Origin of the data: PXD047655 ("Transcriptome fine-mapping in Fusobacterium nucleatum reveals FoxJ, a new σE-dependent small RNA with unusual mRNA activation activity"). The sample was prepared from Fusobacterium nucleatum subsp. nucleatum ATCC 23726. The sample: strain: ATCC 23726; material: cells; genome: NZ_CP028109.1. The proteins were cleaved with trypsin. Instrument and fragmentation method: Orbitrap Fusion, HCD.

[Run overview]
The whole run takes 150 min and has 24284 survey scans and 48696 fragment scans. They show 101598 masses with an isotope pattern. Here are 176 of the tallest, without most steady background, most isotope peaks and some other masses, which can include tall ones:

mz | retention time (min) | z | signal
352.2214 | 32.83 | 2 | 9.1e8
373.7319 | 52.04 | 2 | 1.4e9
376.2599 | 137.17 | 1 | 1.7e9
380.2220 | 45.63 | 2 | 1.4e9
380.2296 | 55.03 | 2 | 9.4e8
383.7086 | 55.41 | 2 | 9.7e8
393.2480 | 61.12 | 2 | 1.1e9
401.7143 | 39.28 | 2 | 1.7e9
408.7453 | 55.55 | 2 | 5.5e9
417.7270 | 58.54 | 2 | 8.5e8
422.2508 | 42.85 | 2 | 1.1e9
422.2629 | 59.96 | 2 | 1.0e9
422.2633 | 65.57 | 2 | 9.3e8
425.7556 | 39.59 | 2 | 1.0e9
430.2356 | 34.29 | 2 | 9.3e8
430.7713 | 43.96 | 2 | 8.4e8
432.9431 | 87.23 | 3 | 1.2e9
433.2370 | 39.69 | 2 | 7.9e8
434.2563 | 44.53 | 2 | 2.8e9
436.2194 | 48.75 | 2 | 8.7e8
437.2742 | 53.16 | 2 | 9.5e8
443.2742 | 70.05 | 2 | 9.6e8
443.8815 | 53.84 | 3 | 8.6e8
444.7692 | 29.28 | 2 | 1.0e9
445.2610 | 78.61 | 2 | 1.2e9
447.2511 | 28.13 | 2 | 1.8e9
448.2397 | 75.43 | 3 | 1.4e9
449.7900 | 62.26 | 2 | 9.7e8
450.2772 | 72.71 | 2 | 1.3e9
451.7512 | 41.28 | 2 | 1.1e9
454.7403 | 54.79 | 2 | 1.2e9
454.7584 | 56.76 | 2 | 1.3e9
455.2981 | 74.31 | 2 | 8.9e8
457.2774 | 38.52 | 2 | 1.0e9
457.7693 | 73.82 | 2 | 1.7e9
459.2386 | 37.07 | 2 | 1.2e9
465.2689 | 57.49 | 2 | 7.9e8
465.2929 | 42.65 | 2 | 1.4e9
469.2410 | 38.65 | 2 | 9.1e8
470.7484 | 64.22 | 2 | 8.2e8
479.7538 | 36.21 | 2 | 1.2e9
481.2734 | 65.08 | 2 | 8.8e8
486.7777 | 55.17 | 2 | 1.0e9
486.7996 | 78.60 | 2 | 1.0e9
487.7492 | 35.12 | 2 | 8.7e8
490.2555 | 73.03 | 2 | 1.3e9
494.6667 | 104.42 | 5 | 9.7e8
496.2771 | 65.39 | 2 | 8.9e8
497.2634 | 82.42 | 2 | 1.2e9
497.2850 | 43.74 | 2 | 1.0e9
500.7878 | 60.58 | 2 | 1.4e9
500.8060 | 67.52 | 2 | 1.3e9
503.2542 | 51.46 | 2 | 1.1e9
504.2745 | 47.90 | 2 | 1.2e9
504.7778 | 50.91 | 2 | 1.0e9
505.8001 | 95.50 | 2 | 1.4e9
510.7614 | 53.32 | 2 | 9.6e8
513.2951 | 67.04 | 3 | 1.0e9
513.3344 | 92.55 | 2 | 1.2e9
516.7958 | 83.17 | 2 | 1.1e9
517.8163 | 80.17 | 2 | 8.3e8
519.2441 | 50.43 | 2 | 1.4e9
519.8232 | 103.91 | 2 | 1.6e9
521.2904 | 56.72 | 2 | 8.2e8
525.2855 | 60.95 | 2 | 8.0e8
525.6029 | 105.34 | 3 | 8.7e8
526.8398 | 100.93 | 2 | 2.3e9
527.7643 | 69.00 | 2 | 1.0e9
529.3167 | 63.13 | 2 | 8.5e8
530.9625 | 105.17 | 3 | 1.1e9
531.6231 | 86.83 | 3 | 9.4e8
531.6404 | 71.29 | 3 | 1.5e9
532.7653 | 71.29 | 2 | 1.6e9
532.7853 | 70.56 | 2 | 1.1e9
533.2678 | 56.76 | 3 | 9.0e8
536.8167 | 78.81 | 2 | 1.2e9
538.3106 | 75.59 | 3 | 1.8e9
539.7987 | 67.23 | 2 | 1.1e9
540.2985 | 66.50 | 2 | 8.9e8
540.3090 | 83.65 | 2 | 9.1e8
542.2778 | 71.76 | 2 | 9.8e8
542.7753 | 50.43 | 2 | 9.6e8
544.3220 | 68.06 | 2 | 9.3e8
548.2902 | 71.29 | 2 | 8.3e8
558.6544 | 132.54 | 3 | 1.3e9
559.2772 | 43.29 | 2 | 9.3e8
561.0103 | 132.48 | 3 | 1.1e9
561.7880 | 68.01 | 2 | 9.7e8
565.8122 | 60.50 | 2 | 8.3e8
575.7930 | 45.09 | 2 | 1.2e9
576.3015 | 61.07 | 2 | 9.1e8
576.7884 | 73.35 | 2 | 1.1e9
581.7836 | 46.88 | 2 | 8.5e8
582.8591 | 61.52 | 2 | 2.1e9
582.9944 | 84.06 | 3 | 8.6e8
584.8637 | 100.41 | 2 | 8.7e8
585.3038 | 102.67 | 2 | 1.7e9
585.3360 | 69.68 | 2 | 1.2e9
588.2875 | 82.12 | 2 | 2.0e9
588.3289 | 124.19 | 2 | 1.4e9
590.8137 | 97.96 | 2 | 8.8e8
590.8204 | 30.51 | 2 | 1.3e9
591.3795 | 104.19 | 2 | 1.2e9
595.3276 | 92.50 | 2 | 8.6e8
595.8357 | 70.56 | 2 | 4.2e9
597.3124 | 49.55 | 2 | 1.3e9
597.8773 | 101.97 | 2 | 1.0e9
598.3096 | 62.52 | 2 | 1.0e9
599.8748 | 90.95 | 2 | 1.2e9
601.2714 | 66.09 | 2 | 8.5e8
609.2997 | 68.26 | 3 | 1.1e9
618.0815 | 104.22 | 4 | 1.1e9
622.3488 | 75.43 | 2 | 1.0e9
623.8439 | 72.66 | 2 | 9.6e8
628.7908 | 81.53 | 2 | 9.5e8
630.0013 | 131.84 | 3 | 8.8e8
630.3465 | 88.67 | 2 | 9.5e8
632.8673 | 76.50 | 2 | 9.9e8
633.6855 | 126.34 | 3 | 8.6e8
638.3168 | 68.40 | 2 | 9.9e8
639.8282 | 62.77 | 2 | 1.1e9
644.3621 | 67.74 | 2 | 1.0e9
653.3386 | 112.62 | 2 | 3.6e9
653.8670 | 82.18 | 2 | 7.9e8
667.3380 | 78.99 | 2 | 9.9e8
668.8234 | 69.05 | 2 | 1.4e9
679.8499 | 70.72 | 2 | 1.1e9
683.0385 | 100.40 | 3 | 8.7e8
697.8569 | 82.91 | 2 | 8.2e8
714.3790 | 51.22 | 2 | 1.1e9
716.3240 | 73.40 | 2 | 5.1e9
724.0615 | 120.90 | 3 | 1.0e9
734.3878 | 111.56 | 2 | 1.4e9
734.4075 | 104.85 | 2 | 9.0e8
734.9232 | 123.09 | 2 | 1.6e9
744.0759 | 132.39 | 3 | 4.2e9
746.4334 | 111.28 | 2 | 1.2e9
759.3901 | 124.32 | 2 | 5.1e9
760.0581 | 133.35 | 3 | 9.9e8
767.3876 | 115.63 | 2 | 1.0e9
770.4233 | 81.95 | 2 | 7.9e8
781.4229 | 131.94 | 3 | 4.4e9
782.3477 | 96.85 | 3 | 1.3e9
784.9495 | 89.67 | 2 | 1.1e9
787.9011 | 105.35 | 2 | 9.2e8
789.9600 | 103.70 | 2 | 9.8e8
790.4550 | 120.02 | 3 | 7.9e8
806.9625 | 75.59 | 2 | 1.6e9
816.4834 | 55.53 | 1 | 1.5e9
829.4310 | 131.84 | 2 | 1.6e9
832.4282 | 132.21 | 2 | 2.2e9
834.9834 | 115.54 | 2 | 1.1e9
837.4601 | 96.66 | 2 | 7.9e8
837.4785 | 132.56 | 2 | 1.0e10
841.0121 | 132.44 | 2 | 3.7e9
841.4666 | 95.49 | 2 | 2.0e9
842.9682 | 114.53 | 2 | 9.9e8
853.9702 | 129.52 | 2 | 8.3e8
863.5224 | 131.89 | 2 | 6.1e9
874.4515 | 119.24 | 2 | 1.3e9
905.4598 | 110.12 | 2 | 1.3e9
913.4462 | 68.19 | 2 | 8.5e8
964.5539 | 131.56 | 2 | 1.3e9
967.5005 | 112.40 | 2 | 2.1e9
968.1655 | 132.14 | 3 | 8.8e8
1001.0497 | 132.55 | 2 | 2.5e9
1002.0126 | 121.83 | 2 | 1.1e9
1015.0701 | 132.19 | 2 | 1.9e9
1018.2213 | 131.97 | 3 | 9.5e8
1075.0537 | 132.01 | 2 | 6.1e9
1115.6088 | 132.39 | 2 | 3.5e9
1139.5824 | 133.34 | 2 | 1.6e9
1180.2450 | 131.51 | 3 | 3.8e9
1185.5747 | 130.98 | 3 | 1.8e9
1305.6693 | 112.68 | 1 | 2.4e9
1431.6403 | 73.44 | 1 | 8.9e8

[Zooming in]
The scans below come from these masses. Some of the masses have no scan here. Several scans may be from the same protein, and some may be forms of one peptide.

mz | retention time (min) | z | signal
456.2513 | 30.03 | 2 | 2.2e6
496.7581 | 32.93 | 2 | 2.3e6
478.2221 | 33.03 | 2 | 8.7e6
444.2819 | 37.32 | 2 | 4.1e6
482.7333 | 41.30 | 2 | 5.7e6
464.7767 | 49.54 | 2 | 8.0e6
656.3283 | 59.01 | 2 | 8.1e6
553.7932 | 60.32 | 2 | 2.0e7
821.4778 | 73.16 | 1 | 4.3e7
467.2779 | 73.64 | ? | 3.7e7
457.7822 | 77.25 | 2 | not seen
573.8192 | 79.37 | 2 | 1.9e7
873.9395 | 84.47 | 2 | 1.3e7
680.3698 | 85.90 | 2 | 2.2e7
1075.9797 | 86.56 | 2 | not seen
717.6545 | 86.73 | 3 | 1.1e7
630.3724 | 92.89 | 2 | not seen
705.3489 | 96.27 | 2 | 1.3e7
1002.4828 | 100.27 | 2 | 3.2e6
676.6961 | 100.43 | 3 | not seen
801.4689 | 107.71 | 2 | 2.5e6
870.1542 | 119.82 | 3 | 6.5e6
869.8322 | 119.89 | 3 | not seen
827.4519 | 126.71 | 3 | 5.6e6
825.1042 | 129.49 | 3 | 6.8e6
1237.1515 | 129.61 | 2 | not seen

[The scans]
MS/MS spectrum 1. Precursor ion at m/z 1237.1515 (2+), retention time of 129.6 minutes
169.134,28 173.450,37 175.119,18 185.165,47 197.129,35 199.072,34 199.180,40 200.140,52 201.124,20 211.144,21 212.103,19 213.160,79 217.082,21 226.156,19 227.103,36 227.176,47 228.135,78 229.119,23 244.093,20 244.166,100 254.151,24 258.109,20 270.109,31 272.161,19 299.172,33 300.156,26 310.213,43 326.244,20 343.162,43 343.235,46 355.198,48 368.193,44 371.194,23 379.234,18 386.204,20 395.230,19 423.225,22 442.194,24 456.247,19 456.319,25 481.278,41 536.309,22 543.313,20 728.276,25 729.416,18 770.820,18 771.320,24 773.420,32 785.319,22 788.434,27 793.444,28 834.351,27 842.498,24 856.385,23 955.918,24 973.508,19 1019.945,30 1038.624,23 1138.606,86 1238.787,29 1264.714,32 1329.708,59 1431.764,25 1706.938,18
Matches:
* NIASLIMNANPFTLGHQYLVEK, 90%
From: [Citrate [pro-3S]-lyase] ligase (citC, D5R9X8)
Interpreted peaks: {"200.14": "a2", "228.14": "b2", "299.17": "b3", "368.19": "b4-H2O", "386.20": "b4", "481.28": "b5-H2O", "973.51": "y8", "1431.76": "y12"}

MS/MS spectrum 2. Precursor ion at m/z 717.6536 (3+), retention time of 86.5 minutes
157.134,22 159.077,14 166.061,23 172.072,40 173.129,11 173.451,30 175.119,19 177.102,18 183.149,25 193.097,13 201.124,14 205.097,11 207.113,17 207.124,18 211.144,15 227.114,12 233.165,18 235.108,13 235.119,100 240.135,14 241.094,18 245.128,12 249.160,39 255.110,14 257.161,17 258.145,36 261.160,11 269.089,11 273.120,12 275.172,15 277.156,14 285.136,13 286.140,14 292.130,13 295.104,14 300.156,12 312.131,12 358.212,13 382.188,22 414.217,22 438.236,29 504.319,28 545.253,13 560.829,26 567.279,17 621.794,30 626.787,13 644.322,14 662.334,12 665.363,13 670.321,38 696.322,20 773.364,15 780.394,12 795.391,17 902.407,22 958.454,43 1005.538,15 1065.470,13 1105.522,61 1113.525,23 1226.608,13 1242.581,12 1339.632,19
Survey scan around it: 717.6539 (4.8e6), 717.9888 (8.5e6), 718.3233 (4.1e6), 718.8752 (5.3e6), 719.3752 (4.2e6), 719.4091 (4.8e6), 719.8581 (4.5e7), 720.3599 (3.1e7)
Matches:
* GNTGFGYDPHFYVEEYQK, 99%
From: Multifunctional fusion protein (rph, D5RCS6)
Interpreted peaks: {"172.07": "b2", "245.13": "a3", "255.11": "b3-H2O", "257.16": "y2-H2O", "258.15": "y2-NH3", "273.12": "b3", "275.17": "y2", "312.13": "b4-H2O", "382.19": "internal-PHF", "438.24": "y3", "545.25": "internal-PHFY", "567.28": "y4", "621.79": "y9++", "644.32": "internal-PHFYV", "670.32": "y10++", "696.32": "y5", "773.36": "internal-PHFYVE", "795.39": "y6", "902.41": "y14-H2O++", "958.45": "y7", "1105.52": "y8", "1242.58": "y9", "1339.63": "y10"}

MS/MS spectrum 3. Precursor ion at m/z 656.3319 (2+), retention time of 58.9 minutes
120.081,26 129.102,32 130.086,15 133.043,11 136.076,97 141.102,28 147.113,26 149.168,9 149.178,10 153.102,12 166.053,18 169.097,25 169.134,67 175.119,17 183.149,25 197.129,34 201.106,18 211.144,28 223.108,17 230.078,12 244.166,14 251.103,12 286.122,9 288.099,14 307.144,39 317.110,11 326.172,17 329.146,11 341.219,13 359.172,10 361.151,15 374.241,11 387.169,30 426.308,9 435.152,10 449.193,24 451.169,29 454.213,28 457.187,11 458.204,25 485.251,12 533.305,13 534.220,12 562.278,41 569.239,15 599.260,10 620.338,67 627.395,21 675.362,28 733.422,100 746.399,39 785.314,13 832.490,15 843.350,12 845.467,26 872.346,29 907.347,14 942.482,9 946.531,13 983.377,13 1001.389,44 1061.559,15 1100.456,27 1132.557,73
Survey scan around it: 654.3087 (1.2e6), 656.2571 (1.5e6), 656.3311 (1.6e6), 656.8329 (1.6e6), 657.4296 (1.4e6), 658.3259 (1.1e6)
Matches:
* YSDNVISASTVR, 99%
From: [Citrate [pro-3S]-lyase] ligase (citC, D5R9X8)
Interpreted peaks: {"136.08": "Y immonium", "175.12": "y1", "223.11": "a2", "251.10": "b2", "317.11": "internal-SDN", "329.15": "internal-DNV", "533.31": "y5", "620.34": "y6", "733.42": "y7", "832.49": "y8", "946.53": "y9", "1061.56": "y10"}
Likely co-fragmented peptide: LPVESSEDFC(cam)K [z=2] - y1 147.11, b2 211.14, y2 307.14, y3 454.21, y4 569.24, y6 785.31, y7 872.35, y8 1001.39, y9 1100.46

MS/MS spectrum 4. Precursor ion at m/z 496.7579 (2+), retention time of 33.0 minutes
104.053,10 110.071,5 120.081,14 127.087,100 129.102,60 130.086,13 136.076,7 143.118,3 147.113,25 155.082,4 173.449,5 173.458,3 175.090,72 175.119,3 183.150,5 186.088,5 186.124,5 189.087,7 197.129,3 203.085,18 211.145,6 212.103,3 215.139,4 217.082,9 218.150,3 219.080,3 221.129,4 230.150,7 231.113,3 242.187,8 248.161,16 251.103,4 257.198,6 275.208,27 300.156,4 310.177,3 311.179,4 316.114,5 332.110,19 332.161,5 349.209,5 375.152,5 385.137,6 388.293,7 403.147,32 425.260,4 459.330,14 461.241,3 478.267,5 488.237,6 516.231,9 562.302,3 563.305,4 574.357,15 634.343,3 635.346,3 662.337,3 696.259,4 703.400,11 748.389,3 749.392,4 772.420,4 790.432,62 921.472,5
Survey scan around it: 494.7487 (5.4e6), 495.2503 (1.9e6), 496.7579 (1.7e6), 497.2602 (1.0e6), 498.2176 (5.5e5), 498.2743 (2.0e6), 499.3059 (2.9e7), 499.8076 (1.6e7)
Matches:
* AMSEDALKK, 99%
From: Cobalt-precorrin-5B C(1)-methyltransferase (cbiD, Q8REW8)
Interpreted peaks: {"104.05": "M immonium", "129.10": "y1-H2O", "130.09": "y1-NH3", "147.11": "y1", "175.09": "a2", "203.09": "b2", "257.20": "y2-H2O", "275.21": "y2", "300.16": "internal-DAL", "316.11": "internal-EDA", "332.11": "internal-SED", "388.29": "y3", "403.15": "internal-SEDA", "459.33": "y4", "461.24": "y8++", "574.36": "y5", "703.40": "y6", "772.42": "y7-H2O", "790.43": "y7", "921.47": "y8"}

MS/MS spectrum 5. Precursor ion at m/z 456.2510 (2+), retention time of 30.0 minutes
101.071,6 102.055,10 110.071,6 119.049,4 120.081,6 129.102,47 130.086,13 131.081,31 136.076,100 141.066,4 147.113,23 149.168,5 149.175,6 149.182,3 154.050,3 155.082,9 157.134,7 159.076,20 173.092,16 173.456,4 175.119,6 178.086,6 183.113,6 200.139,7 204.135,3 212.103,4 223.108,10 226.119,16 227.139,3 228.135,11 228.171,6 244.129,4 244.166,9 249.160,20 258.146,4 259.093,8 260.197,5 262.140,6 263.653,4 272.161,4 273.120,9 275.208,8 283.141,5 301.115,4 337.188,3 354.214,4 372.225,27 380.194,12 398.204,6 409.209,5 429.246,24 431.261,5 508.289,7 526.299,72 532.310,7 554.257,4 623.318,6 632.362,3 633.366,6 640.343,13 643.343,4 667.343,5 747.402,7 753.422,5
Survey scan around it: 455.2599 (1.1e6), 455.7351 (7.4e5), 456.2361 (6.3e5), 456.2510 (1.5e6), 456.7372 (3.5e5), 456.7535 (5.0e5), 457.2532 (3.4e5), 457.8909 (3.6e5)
Matches:
* SAINPGPQK, 99%
From: Cobalt-precorrin-5B C(1)-methyltransferase (cbiD, Q8REW8)
Interpreted peaks: {"101.07": "Q immonium", "129.10": "y1-H2O", "130.09": "y1-NH3", "131.08": "a2", "141.07": "b2-H2O", "147.11": "y1", "159.08": "b2", "244.17": "a3", "258.15": "y2-NH3", "263.65": "y5++", "272.16": "b3", "283.14": "internal-GPQ", "354.21": "y3-H2O", "372.23": "y3", "380.19": "internal-PGPQ", "429.25": "y4", "526.30": "y5", "623.32": "y6-NH3", "640.34": "y6", "753.42": "y7"}

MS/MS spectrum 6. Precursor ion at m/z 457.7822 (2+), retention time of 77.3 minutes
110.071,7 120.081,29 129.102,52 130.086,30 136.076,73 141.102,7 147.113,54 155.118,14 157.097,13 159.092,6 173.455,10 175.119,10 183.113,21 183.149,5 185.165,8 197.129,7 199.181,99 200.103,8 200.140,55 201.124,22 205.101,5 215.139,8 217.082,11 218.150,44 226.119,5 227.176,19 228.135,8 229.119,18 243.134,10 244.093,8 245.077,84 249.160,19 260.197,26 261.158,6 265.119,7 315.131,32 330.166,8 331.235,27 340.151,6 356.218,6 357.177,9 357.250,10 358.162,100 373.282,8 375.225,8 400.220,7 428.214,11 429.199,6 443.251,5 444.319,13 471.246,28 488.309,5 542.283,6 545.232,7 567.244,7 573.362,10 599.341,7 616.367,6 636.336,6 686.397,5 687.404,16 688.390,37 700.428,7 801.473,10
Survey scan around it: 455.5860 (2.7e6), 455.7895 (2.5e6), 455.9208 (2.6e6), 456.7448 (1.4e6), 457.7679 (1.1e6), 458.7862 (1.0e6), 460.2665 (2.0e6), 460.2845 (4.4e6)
Matches:
* LIDELLAK, 99%
From: [Citrate [pro-3S]-lyase] ligase (citC, D5R9X8)
Interpreted peaks: {"129.10": "y1-H2O", "130.09": "y1-NH3", "147.11": "y1", "199.18": "a2", "200.14": "y2-H2O", "201.12": "y2-NH3", "218.15": "y2", "227.18": "b2", "331.24": "y3", "340.15": "internal-IDE-H2O", "356.22": "internal-ELL", "358.16": "internal-IDE", "443.25": "a4", "444.32": "y4", "471.25": "b4", "573.36": "y5", "688.39": "y6", "801.47": "y7"}

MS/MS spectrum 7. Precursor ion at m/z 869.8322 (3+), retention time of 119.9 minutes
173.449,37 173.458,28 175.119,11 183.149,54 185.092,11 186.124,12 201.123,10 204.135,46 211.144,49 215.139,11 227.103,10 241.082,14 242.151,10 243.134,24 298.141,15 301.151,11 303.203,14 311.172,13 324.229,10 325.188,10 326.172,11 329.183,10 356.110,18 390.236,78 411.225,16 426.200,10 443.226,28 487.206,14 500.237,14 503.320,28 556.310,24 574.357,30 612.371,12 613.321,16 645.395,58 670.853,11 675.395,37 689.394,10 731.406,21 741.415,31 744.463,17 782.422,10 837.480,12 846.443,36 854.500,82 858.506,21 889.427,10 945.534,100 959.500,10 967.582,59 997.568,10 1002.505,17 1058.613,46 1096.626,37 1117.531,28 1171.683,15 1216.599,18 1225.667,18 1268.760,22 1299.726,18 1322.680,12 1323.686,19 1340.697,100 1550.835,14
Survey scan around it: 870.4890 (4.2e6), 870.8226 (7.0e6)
Matches:
* KLLQEEILEENPLISNVAAISVGK, 90%
From: a variant or close relative of Multifunctional fusion protein (rph, D5RCS6)
Interpreted peaks: {"183.15": "internal-PL-CO", "186.12": "y2-H2O", "201.12": "internal-IS", "204.14": "y2", "211.14": "internal-PL", "215.14": "internal-EI-CO", "242.15": "internal-LQ", "243.13": "internal-EI", "301.15": "internal-SNV", "303.20": "y3", "324.23": "internal-PLI", "325.19": "internal-NPL", "390.24": "y4", "500.24": "internal-LQEE", "503.32": "y5", "574.36": "y6", "612.37": "b5", "645.40": "y7", "741.42": "b6", "744.46": "y8", "837.48": "b7-NH3", "854.50": "b7", "858.51": "y9", "945.53": "y10", "967.58": "b8", "1058.61": "y11", "1096.63": "b9", "1225.67": "b10", "1268.76": "y13", "1322.68": "b11-NH3", "1323.69": "b11-NH3 isotope"}

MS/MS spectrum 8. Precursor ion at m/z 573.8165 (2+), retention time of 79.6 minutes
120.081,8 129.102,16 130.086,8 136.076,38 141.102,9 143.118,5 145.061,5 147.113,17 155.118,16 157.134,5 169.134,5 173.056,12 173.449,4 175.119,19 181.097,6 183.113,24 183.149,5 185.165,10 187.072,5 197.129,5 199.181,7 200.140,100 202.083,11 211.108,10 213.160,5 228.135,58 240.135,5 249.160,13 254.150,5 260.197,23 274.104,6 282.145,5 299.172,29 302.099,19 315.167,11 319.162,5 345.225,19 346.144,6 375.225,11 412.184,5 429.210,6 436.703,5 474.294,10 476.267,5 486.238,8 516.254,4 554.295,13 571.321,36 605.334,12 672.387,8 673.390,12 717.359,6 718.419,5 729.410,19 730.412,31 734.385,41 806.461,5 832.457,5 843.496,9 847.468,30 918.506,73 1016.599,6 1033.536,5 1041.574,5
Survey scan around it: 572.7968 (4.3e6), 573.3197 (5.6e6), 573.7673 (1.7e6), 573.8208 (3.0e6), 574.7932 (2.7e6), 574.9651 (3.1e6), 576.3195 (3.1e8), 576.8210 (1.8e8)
Matches:
* INSNLMVDLK, 90%
From: Multifunctional fusion protein (rph, D5RCS6)
Interpreted peaks: {"129.10": "y1-H2O", "130.09": "y1-NH3", "147.11": "y1", "200.14": "a2", "211.11": "b2-NH3", "228.14": "b2", "260.20": "y2", "315.17": "b3", "346.14": "internal-MVD", "375.23": "y3", "412.18": "b4-NH3", "429.21": "b4", "474.29": "y4", "605.33": "y5", "718.42": "y6", "832.46": "y7", "1033.54": "y9"}
Likely co-fragmented peptide: NIAIYPEGLR [z=2] - y1 175.12, b3 299.17, y3 345.23, y5 571.32, y6 734.39, y7 847.47, y8 918.51

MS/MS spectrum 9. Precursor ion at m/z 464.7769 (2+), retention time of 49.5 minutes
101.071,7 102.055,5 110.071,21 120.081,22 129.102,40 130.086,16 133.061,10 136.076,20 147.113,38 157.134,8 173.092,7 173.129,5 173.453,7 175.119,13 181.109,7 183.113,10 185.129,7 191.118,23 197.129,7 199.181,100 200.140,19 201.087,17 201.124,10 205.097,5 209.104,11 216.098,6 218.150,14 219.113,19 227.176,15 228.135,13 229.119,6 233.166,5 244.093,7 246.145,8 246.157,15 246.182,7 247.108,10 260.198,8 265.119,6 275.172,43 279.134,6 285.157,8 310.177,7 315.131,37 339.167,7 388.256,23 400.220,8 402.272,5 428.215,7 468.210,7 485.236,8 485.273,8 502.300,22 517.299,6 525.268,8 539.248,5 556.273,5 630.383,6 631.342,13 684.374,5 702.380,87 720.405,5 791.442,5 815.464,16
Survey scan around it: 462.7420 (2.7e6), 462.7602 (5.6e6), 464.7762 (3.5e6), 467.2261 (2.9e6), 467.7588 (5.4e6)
Matches:
* IIAENLGAK, 99%
From: histidine kinase (ypdA, D5RAY9)
Interpreted peaks: {"102.06": "E immonium", "129.10": "y1-H2O", "130.09": "y1-NH3", "147.11": "y1", "157.13": "internal-IA-CO", "173.09": "internal-AE-CO", "185.13": "internal-IA", "199.18": "a2", "200.14": "y2-H2O", "201.09": "internal-AE", "201.12": "y2-NH3", "216.10": "internal-EN-CO", "218.15": "y2", "227.18": "b2", "228.14": "internal-NL", "244.09": "internal-EN", "275.17": "y3", "285.16": "internal-NLG", "315.13": "internal-AEN", "388.26": "y4", "428.22": "internal-IAEN", "485.27": "y5-NH3", "502.30": "y5", "631.34": "y6", "684.37": "y7-H2O", "702.38": "y7", "815.46": "y8"}

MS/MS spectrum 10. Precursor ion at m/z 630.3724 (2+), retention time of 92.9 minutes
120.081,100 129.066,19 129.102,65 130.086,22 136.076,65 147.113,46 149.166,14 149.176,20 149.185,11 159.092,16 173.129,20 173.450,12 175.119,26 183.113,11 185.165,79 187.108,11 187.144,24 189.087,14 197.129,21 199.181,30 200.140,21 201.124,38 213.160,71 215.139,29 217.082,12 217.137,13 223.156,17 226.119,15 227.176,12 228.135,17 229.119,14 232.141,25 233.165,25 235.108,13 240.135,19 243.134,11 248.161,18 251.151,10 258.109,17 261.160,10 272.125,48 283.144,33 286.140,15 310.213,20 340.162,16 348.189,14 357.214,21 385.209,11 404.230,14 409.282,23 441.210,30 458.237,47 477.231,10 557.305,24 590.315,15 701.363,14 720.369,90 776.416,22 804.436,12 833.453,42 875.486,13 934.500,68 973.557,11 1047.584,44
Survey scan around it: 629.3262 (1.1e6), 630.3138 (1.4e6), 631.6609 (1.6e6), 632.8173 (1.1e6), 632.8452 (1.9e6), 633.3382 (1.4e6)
Matches:
* VIITIYVPEGR, 99%
From: Cobalt-precorrin-5B C(1)-methyltransferase (cbiD, Q8REW8)
Interpreted peaks: {"136.08": "Y immonium", "175.12": "y1", "185.17": "a2", "213.16": "b2", "232.14": "y2", "409.28": "b4-H2O", "441.21": "y4-NH3", "458.24": "y4", "557.31": "y5", "720.37": "y6", "833.45": "y7", "934.50": "y8", "1047.58": "y9"}

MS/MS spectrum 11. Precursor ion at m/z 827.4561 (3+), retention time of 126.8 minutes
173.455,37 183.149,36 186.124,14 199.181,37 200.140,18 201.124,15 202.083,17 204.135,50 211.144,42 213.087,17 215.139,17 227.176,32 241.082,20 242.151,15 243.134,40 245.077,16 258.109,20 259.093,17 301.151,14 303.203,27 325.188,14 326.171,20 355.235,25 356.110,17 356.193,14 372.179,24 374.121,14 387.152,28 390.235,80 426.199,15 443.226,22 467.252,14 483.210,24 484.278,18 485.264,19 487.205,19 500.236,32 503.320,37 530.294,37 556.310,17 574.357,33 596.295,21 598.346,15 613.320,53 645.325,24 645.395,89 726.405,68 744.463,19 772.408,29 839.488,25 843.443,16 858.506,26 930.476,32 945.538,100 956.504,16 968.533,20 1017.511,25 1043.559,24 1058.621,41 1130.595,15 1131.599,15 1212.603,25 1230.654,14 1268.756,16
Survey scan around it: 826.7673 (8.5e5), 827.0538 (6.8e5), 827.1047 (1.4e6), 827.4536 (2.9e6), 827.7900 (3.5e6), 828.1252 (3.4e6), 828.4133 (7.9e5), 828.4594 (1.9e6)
Matches:
* LLQEEILEEDPLISNVAAISVGK, 99%
From: Multifunctional fusion protein (rph, D5RCS6)
Interpreted peaks: {"183.15": "internal-PL-CO", "186.12": "y2-H2O", "199.18": "a2", "201.12": "internal-IS", "202.08": "internal-SN", "204.14": "y2", "211.14": "internal-PL", "213.09": "internal-DP", "215.14": "internal-EI-CO", "227.18": "b2", "241.08": "internal-EE-H2O", "242.15": "internal-LQ", "243.13": "internal-EI", "245.08": "internal-ED", "258.11": "internal-QE", "259.09": "internal-EE", "301.15": "internal-SNV", "303.20": "y3", "326.17": "internal-DPL", "355.24": "b3", "356.11": "internal-EED-H2O", "356.19": "internal-NVAA", "372.18": "internal-EEI", "374.12": "internal-EED", "387.15": "internal-QEE", "390.24": "y4", "467.25": "b4-NH3", "484.28": "b4", "485.26": "internal-EEIL", "487.21": "internal-LEED", "500.24": "internal-LQEE", "503.32": "y5", "574.36": "y6", "596.30": "b5-NH3", "613.32": "b5", "645.40": "y7", "726.41": "b6", "744.46": "y8", "839.49": "b7", "858.51": "y9", "945.54": "y10", "968.53": "b8", "1058.62": "y11", "1212.60": "b10", "1268.76": "y13"}

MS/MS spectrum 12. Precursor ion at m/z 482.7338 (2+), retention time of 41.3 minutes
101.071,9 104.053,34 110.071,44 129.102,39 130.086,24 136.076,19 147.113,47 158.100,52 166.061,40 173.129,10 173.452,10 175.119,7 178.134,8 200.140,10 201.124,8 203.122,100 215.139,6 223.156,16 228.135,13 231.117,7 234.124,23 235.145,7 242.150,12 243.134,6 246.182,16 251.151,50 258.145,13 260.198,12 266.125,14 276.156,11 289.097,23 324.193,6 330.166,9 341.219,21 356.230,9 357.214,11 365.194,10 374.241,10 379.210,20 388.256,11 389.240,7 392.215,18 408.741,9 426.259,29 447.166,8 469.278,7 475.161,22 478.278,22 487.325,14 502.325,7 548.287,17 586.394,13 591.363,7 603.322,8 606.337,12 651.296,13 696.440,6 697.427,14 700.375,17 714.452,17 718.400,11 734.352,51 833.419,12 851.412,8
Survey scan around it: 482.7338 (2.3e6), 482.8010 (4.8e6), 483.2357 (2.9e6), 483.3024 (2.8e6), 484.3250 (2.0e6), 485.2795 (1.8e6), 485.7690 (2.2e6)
Matches:
* MVGEC(cam)GAIK, 99%
From: Cobalt-precorrin-5B C(1)-methyltransferase (cbiD, Q8REW8)
Interpreted peaks: {"104.05": "M immonium", "129.10": "y1-H2O", "130.09": "y1-NH3", "147.11": "y1", "203.12": "a2", "231.12": "b2", "242.15": "internal-GAI", "260.20": "y2", "289.10": "internal-C(cam)GA", "330.17": "y6-H2O++", "388.26": "y4", "548.29": "y5", "734.35": "y7", "833.42": "y8"}
Likely co-fragmented peptide: IHQVIQVK [z=2] - y2 246.18, b2 251.15, y3 374.24, b3 379.21, b4 478.28, y4 487.33, y5 586.39, b5 591.36, y6 714.45

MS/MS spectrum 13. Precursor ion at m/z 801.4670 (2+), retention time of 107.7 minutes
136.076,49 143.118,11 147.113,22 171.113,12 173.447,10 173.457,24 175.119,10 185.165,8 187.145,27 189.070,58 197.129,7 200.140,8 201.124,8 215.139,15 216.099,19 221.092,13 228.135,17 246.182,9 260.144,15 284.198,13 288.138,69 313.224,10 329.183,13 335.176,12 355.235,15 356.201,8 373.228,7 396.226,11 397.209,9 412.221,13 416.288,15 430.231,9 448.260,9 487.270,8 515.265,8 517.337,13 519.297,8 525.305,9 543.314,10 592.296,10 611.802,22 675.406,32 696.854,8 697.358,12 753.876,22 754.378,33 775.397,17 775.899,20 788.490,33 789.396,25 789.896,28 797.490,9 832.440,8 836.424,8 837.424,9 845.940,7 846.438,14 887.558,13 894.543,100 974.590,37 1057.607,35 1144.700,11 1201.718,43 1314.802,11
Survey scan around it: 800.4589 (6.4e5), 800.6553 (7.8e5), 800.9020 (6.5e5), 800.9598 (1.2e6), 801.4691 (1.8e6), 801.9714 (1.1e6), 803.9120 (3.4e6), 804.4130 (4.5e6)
Matches:
* MGVIGGISVLGTTGIVK, 99%
From: Cobalt-precorrin-5B C(1)-methyltransferase (cbiD, Q8REW8)
Interpreted peaks: {"147.11": "y1", "189.07": "b2", "228.14": "internal-IGG", "246.18": "y2", "260.14": "a3", "288.14": "b3", "416.29": "y4", "487.27": "a6", "515.27": "b6", "517.34": "y5", "675.41": "y7", "788.49": "y8", "887.56": "y9", "974.59": "y10", "1144.70": "y12", "1201.72": "y13", "1314.80": "y14"}

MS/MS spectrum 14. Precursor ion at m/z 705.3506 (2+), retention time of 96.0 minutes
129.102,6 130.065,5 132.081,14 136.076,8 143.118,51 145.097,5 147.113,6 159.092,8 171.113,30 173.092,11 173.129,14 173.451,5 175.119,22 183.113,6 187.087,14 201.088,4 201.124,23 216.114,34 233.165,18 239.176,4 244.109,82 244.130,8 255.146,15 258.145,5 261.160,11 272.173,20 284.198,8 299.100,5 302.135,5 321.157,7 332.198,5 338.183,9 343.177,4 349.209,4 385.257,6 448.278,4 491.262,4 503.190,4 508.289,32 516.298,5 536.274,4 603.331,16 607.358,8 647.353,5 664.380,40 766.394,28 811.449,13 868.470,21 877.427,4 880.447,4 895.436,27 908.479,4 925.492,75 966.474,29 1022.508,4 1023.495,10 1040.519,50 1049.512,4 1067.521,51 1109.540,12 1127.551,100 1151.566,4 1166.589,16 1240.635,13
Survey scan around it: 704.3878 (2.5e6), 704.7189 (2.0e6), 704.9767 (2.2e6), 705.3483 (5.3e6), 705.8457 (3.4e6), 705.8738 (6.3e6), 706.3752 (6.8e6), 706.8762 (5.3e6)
Matches:
* GWVTAEYSMLPR, 99%
From: Multifunctional fusion protein (rph, D5RCS6)
Interpreted peaks: {"136.08": "Y immonium", "159.09": "W immonium", "175.12": "y1", "216.11": "a2", "244.11": "b2", "255.15": "y2-NH3", "272.17": "y2", "302.14": "internal-TAE", "343.18": "b3", "385.26": "y3", "516.30": "y4", "603.33": "y5", "766.39": "y6", "877.43": "y7-H2O", "895.44": "y7", "966.47": "y8", "1049.51": "y9-H2O", "1067.52": "y9", "1166.59": "y10"}

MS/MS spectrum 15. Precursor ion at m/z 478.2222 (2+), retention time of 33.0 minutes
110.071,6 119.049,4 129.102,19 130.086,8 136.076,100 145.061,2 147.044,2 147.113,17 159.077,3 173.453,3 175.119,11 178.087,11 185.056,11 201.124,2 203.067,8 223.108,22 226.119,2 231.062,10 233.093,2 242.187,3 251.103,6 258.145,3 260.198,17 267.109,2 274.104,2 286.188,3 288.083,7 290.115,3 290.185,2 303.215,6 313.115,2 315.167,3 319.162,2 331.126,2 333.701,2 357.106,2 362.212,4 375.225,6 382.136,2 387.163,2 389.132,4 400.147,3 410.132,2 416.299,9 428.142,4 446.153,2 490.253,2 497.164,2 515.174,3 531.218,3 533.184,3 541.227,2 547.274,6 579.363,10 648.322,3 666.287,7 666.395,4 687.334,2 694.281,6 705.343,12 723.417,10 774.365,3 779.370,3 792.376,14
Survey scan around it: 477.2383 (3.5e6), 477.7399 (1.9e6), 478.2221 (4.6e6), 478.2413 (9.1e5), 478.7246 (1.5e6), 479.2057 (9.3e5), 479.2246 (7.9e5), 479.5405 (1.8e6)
Matches:
* YSGTGDDLK, 99%
From: Multifunctional fusion protein (rph, D5RCS6)
Interpreted peaks: {"129.10": "y1-H2O", "130.09": "y1-NH3", "136.08": "Y immonium", "145.06": "internal-SG", "147.11": "y1", "159.08": "internal-GT", "203.07": "internal-DD-CO", "223.11": "a2", "231.06": "internal-DD", "233.09": "b2-H2O", "242.19": "y2-H2O", "251.10": "b2", "260.20": "y2", "274.10": "internal-TGD", "288.08": "internal-GDD", "290.12": "b3-H2O", "331.13": "internal-GTGD", "375.23": "y3", "389.13": "internal-TGDD", "490.25": "y4", "547.27": "y5", "648.32": "y6", "687.33": "y7-H2O", "705.34": "y7", "774.37": "y8-H2O", "792.38": "y8"}

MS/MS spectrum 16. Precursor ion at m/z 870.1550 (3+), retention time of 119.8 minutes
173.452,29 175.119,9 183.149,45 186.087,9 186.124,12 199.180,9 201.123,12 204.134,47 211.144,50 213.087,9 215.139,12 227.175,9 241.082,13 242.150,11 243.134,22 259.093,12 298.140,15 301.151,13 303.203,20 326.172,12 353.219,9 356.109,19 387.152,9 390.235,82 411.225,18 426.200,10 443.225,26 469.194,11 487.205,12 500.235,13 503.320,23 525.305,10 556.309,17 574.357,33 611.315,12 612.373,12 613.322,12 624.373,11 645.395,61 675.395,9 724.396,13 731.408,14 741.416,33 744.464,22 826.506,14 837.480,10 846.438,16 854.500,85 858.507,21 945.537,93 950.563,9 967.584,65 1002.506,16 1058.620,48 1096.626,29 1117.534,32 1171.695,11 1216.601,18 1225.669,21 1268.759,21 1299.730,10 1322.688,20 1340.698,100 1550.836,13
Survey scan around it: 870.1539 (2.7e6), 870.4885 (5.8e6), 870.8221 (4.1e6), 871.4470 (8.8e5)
Against scan 11, this peptide measures about 128.10 Da heavier. The peaks in common include that scan's y5, y6, y7, y8, y9, y10, y11 and y13. Moved by the same mass: that scan's b4 to 612.37 (b5 here), b5 to 741.42 (b6 here), b6 to 854.50 (b7 here), b7 to 967.58 (b8 here), b8 to 1096.63 (b9 here).
Matches:
* KLLQEEILEEDPLISNVAAISVGK, 99%
From: Multifunctional fusion protein (rph, D5RCS6)
Interpreted peaks: {"183.15": "internal-PL-CO", "186.12": "y2-H2O", "199.18": "internal-LL-CO", "201.12": "internal-IS", "204.13": "y2", "211.14": "internal-PL", "213.09": "internal-DP", "215.14": "internal-EI-CO", "227.18": "internal-LL", "241.08": "internal-EE-H2O", "242.15": "internal-LQ", "243.13": "internal-EI", "259.09": "internal-EE", "301.15": "internal-SNV", "303.20": "y3", "326.17": "internal-DPL", "387.15": "internal-QEE", "390.24": "y4", "487.21": "internal-LEED", "500.24": "internal-LQEE", "503.32": "y5", "525.31": "internal-PLISN", "574.36": "y6", "612.37": "b5", "624.37": "internal-PLISNV", "645.40": "y7", "724.40": "b6-NH3", "741.42": "b6", "744.46": "y8", "826.51": "a7", "837.48": "b7-NH3", "854.50": "b7", "858.51": "y9", "945.54": "y10", "950.56": "b8-NH3", "967.58": "b8", "1058.62": "y11", "1096.63": "b9", "1225.67": "b10", "1268.76": "y13", "1322.69": "b11-H2O", "1340.70": "b11", "1550.84": "b13"}

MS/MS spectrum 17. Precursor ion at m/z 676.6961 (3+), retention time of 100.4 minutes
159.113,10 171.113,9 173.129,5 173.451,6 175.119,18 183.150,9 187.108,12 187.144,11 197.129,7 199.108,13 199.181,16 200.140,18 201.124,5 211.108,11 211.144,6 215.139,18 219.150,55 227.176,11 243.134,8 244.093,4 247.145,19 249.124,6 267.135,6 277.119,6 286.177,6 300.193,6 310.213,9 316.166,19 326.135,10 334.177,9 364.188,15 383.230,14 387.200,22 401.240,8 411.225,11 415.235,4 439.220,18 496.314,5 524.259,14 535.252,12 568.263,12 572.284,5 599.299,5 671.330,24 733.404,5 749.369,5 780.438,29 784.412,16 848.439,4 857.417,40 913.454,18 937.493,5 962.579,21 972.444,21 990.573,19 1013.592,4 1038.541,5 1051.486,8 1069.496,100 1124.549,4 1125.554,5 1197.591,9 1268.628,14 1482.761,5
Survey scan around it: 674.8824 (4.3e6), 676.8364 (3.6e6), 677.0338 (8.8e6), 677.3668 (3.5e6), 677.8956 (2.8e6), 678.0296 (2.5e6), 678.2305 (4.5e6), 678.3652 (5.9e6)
Matches:
* FVSVITLAKPN(deam)GEVYSFR, 99%
From: Multifunctional fusion protein (rph, D5RCS6)
Interpreted peaks: {"159.11": "internal-VS-CO", "175.12": "y1", "187.11": "internal-VS", "187.14": "internal-IT-CO", "197.13": "internal-IT-H2O", "200.14": "internal-AK", "215.14": "internal-IT", "219.15": "a2", "247.15": "b2", "286.18": "internal-VSV", "300.19": "internal-SVI", "316.17": "b3-H2O", "334.18": "b3", "401.24": "internal-SVIT", "415.24": "b4-H2O", "535.25": "y9++", "572.28": "y4", "599.30": "y10++", "857.42": "y7", "972.44": "y8", "1051.49": "y9-H2O", "1069.50": "y9", "1197.59": "y10", "1268.63": "y11", "1482.76": "y13"}

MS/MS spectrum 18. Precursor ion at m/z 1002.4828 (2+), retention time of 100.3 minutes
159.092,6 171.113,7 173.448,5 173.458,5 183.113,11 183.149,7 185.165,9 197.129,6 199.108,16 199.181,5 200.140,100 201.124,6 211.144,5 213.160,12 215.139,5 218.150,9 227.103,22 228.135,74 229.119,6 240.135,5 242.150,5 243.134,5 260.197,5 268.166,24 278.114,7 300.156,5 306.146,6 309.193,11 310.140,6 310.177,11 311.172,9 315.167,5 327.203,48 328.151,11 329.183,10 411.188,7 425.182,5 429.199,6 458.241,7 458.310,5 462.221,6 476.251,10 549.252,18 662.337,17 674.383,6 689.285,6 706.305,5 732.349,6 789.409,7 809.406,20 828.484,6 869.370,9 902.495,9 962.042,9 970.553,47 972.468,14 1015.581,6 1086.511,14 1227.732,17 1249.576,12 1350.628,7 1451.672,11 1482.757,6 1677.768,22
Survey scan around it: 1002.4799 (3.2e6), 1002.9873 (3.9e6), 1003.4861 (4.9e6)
Matches:
* NLVPETTYNYFLSDEAK, 99%
From: [Citrate [pro-3S]-lyase] ligase (citC, D5R9X8)
Interpreted peaks: {"185.17": "internal-LV-CO", "197.13": "internal-VP", "199.11": "internal-PE-CO", "200.14": "a2", "201.12": "y2-NH3", "213.16": "internal-LV", "218.15": "y2", "227.10": "internal-PE", "228.14": "b2", "278.11": "internal-YN", "309.19": "b3-H2O", "310.14": "internal-PET-H2O", "310.18": "b3-NH3", "327.20": "b3", "328.15": "internal-PET", "329.18": "y3-H2O", "425.18": "internal-NYF", "429.20": "internal-PETT", "462.22": "y4", "549.25": "y5", "662.34": "y6", "706.31": "internal-PETTYN", "809.41": "y7", "972.47": "y8", "1086.51": "y9", "1249.58": "y10", "1350.63": "y11", "1451.67": "y12", "1677.77": "y14"}

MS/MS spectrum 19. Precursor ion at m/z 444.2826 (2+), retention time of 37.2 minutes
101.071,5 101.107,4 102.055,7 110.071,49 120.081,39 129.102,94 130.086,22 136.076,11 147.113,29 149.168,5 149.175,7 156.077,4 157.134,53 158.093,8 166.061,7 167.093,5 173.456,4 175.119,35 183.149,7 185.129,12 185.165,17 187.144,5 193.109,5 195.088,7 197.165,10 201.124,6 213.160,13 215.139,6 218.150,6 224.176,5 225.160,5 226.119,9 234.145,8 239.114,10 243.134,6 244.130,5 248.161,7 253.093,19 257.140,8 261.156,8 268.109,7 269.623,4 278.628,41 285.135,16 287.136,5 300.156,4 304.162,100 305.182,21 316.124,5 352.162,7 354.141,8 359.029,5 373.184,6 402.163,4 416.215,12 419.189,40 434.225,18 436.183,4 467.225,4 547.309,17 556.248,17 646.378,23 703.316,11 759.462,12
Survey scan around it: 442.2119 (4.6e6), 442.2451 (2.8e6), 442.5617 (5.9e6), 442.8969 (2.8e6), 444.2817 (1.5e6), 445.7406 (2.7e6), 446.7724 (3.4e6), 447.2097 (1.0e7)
Matches:
* KLVIEGTK, 99%
From: [Citrate [pro-3S]-lyase] ligase (citC, D5R9X8)
Interpreted peaks: {"101.11": "a1", "102.06": "E immonium", "129.10": "y1-H2O", "130.09": "y1-NH3", "147.11": "y1", "224.18": "b2-H2O", "225.16": "b2-NH3", "248.16": "y2", "305.18": "y3", "416.22": "y4-H2O", "434.23": "y4", "547.31": "y5", "646.38": "y6", "759.46": "y7"}

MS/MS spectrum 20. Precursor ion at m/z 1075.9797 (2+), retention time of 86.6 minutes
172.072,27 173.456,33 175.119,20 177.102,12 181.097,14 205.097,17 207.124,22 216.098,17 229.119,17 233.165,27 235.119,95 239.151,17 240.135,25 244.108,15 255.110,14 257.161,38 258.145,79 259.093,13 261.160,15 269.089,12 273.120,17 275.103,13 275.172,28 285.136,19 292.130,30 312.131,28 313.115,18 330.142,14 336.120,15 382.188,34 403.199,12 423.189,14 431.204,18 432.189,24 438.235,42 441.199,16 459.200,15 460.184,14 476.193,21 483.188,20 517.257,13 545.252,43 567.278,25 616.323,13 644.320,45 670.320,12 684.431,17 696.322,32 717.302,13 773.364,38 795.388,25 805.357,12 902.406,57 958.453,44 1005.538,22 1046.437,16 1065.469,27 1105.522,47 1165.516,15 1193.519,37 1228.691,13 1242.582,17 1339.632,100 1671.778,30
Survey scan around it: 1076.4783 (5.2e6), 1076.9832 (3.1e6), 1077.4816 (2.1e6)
Same neutral mass as scan 2, at another charge and at about the same time. Recurring here: that scan's y4, y5, y6, y7, y8, y9, y10 and y10++.
Matches:
* GNTGFGYDPHFYVEEYQK, 99%
From: Multifunctional fusion protein (rph, D5RCS6)
Interpreted peaks: {"172.07": "b2", "177.10": "internal-GF-CO", "205.10": "internal-GF", "207.12": "internal-PH-CO", "216.10": "internal-NT", "229.12": "internal-VE", "235.12": "internal-PH", "255.11": "b3-H2O", "257.16": "y2-H2O", "258.15": "y2-NH3", "259.09": "internal-EE", "273.12": "b3", "275.17": "y2", "285.14": "internal-HF", "292.13": "internal-YQ", "312.13": "b4-H2O", "313.12": "b4-NH3", "330.14": "b4", "336.12": "internal-GYD", "382.19": "internal-PHF", "438.24": "y3", "459.20": "b5-H2O", "460.18": "b5-NH3", "483.19": "internal-FGYD", "545.25": "internal-PHFY", "567.28": "y4", "644.32": "internal-PHFYV", "670.32": "y10++", "696.32": "y5", "773.36": "internal-PHFYVE", "795.39": "y6", "902.41": "y14-H2O++", "958.45": "y7", "1046.44": "b10", "1105.52": "y8", "1242.58": "y9", "1339.63": "y10"}

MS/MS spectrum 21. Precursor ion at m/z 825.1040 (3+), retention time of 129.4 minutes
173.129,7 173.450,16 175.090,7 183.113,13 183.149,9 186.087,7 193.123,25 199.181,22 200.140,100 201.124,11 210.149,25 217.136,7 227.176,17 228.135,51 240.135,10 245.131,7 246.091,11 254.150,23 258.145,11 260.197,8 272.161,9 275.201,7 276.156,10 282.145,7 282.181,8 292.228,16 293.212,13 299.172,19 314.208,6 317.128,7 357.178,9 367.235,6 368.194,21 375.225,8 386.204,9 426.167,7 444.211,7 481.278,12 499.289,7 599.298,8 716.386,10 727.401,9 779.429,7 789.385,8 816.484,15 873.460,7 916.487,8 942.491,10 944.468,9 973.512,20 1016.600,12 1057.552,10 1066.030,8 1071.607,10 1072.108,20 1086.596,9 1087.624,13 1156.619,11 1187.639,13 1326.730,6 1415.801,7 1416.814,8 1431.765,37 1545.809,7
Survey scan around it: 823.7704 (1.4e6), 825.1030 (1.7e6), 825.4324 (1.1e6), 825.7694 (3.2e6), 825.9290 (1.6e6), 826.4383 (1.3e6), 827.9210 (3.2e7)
Same neutral mass as scan 1, at another charge and at about the same time. Recurring here: scan 1's b2, b3, b4, y8 and y12.
Matches:
* NIASLIMNANPFTLGHQYLVEK, 99%
From: [Citrate [pro-3S]-lyase] ligase (citC, D5R9X8)
Interpreted peaks: {"173.13": "internal-SL-CO", "183.11": "internal-SL-H2O", "186.09": "internal-NA", "199.18": "internal-LI-CO", "200.14": "a2", "201.12": "internal-SL", "217.14": "internal-IM-CO", "227.18": "internal-LI", "228.14": "b2", "245.13": "internal-IM", "246.09": "internal-MN", "254.15": "internal-IAS-H2O", "258.15": "y2-H2O", "272.16": "internal-IAS", "276.16": "y2", "282.15": "b3-NH3", "299.17": "b3", "314.21": "internal-SLI", "317.13": "internal-MNA", "368.19": "b4-H2O", "375.23": "y3", "386.20": "b4", "481.28": "b5-H2O", "499.29": "b5", "716.39": "y12++", "779.43": "y6", "916.49": "y7", "973.51": "y8", "1086.60": "y9", "1187.64": "y10", "1431.77": "y12", "1545.81": "y13"}

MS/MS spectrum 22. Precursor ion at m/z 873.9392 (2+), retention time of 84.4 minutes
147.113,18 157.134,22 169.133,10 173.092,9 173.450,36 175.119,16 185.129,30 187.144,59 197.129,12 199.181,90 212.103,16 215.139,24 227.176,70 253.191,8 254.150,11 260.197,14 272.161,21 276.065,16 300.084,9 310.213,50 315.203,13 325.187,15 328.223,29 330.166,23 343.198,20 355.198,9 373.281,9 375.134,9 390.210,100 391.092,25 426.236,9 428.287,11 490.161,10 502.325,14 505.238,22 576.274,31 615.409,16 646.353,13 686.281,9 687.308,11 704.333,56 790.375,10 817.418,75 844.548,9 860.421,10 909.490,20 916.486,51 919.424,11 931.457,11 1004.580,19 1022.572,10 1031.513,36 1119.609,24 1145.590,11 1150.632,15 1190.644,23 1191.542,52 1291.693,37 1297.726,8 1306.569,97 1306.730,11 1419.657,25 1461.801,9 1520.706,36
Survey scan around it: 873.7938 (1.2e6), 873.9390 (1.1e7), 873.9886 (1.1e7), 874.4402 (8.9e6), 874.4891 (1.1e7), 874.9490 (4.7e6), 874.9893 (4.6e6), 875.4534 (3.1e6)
Matches:
* LITIDC(cam)DVIQADGGTR, 99%
From: Multifunctional fusion protein (rph, D5RCS6)
Interpreted peaks: {"175.12": "y1", "187.14": "internal-IT-CO", "197.13": "internal-IT-H2O", "199.18": "a2", "215.14": "internal-IT", "227.18": "b2", "276.07": "internal-DC(cam)", "310.21": "b3-H2O", "328.22": "b3", "330.17": "internal-TID", "375.13": "internal-C(cam)DV", "390.21": "y4", "391.09": "internal-DC(cam)D", "490.16": "internal-DC(cam)DV", "505.24": "y5", "576.27": "y6", "687.31": "y7-NH3", "704.33": "y7", "817.42": "y8", "916.49": "y9", "1031.51": "y10", "1191.54": "y11", "1306.57": "y12", "1419.66": "y13", "1520.71": "y14"}
Likely co-fragmented peptide: IATGLTADC(cam)TKLELLK [z=2] - y1 147.11, b2 185.13, y2 260.20, b4 343.20, y3 373.28, y4 502.33, y5 615.41, y7 844.55, y8 1004.58, y9 1119.61, y10 1190.64, y11 1291.69, y13 1461.80

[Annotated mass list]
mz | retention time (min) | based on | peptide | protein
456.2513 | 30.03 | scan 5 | SAINPGPQK | cbiD
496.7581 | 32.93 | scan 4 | AMSEDALKK | cbiD
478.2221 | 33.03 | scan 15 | YSGTGDDLK | rph
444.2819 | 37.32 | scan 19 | KLVIEGTK | citC
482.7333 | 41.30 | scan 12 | MVGEC(cam)GAIK | cbiD
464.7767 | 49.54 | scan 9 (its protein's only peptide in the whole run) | IIAENLGAK | ypdA (rests on one peptide)
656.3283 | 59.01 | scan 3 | YSDNVISASTVR | citC
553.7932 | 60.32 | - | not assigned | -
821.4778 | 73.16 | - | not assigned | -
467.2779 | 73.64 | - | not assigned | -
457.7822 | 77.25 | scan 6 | LIDELLAK | citC
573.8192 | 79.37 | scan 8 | INSNLMVDLK | rph
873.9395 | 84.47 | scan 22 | LITIDC(cam)DVIQADGGTR | rph
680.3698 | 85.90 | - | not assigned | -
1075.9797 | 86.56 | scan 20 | GNTGFGYDPHFYVEEYQK | rph
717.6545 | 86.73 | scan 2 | GNTGFGYDPHFYVEEYQK | rph
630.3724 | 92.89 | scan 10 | VIITIYVPEGR | cbiD
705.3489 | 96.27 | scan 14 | GWVTAEYSMLPR | rph
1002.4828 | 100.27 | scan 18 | NLVPETTYNYFLSDEAK | citC
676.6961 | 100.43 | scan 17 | FVSVITLAKPN(deam)GEVYSFR | rph
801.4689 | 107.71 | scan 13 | MGVIGGISVLGTTGIVK | cbiD
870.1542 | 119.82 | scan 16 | KLLQEEILEEDPLISNVAAISVGK | rph
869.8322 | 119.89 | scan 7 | KLLQEEILEENPLISNVAAISVGK | a variant or close relative of rph
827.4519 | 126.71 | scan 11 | LLQEEILEEDPLISNVAAISVGK | rph
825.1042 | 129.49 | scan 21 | NIASLIMNANPFTLGHQYLVEK | citC
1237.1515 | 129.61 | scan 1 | NIASLIMNANPFTLGHQYLVEK | citC

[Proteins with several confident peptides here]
- Scans 1, 3, 6, 18, 19 and 21: 5 peptides of [Citrate [pro-3S]-lyase] ligase (citC, D5R9X8). These scans cover residues 16-23, 143-164, 191-198, 290-301 and 314-330 of its 345 residues.
- Scans 2, 7, 8, 11, 14, 15, 16, 17, 20 and 22: 9 peptides of Multifunctional fusion protein (rph, D5RCS6) or of its close relatives.
- Scans 4, 5, 10, 12 and 13: 5 peptides of Cobalt-precorrin-5B C(1)-methyltransferase (cbiD, Q8REW8). These scans cover residues 125-133, 150-160, 171-196 and 367-375 of its 375 residues.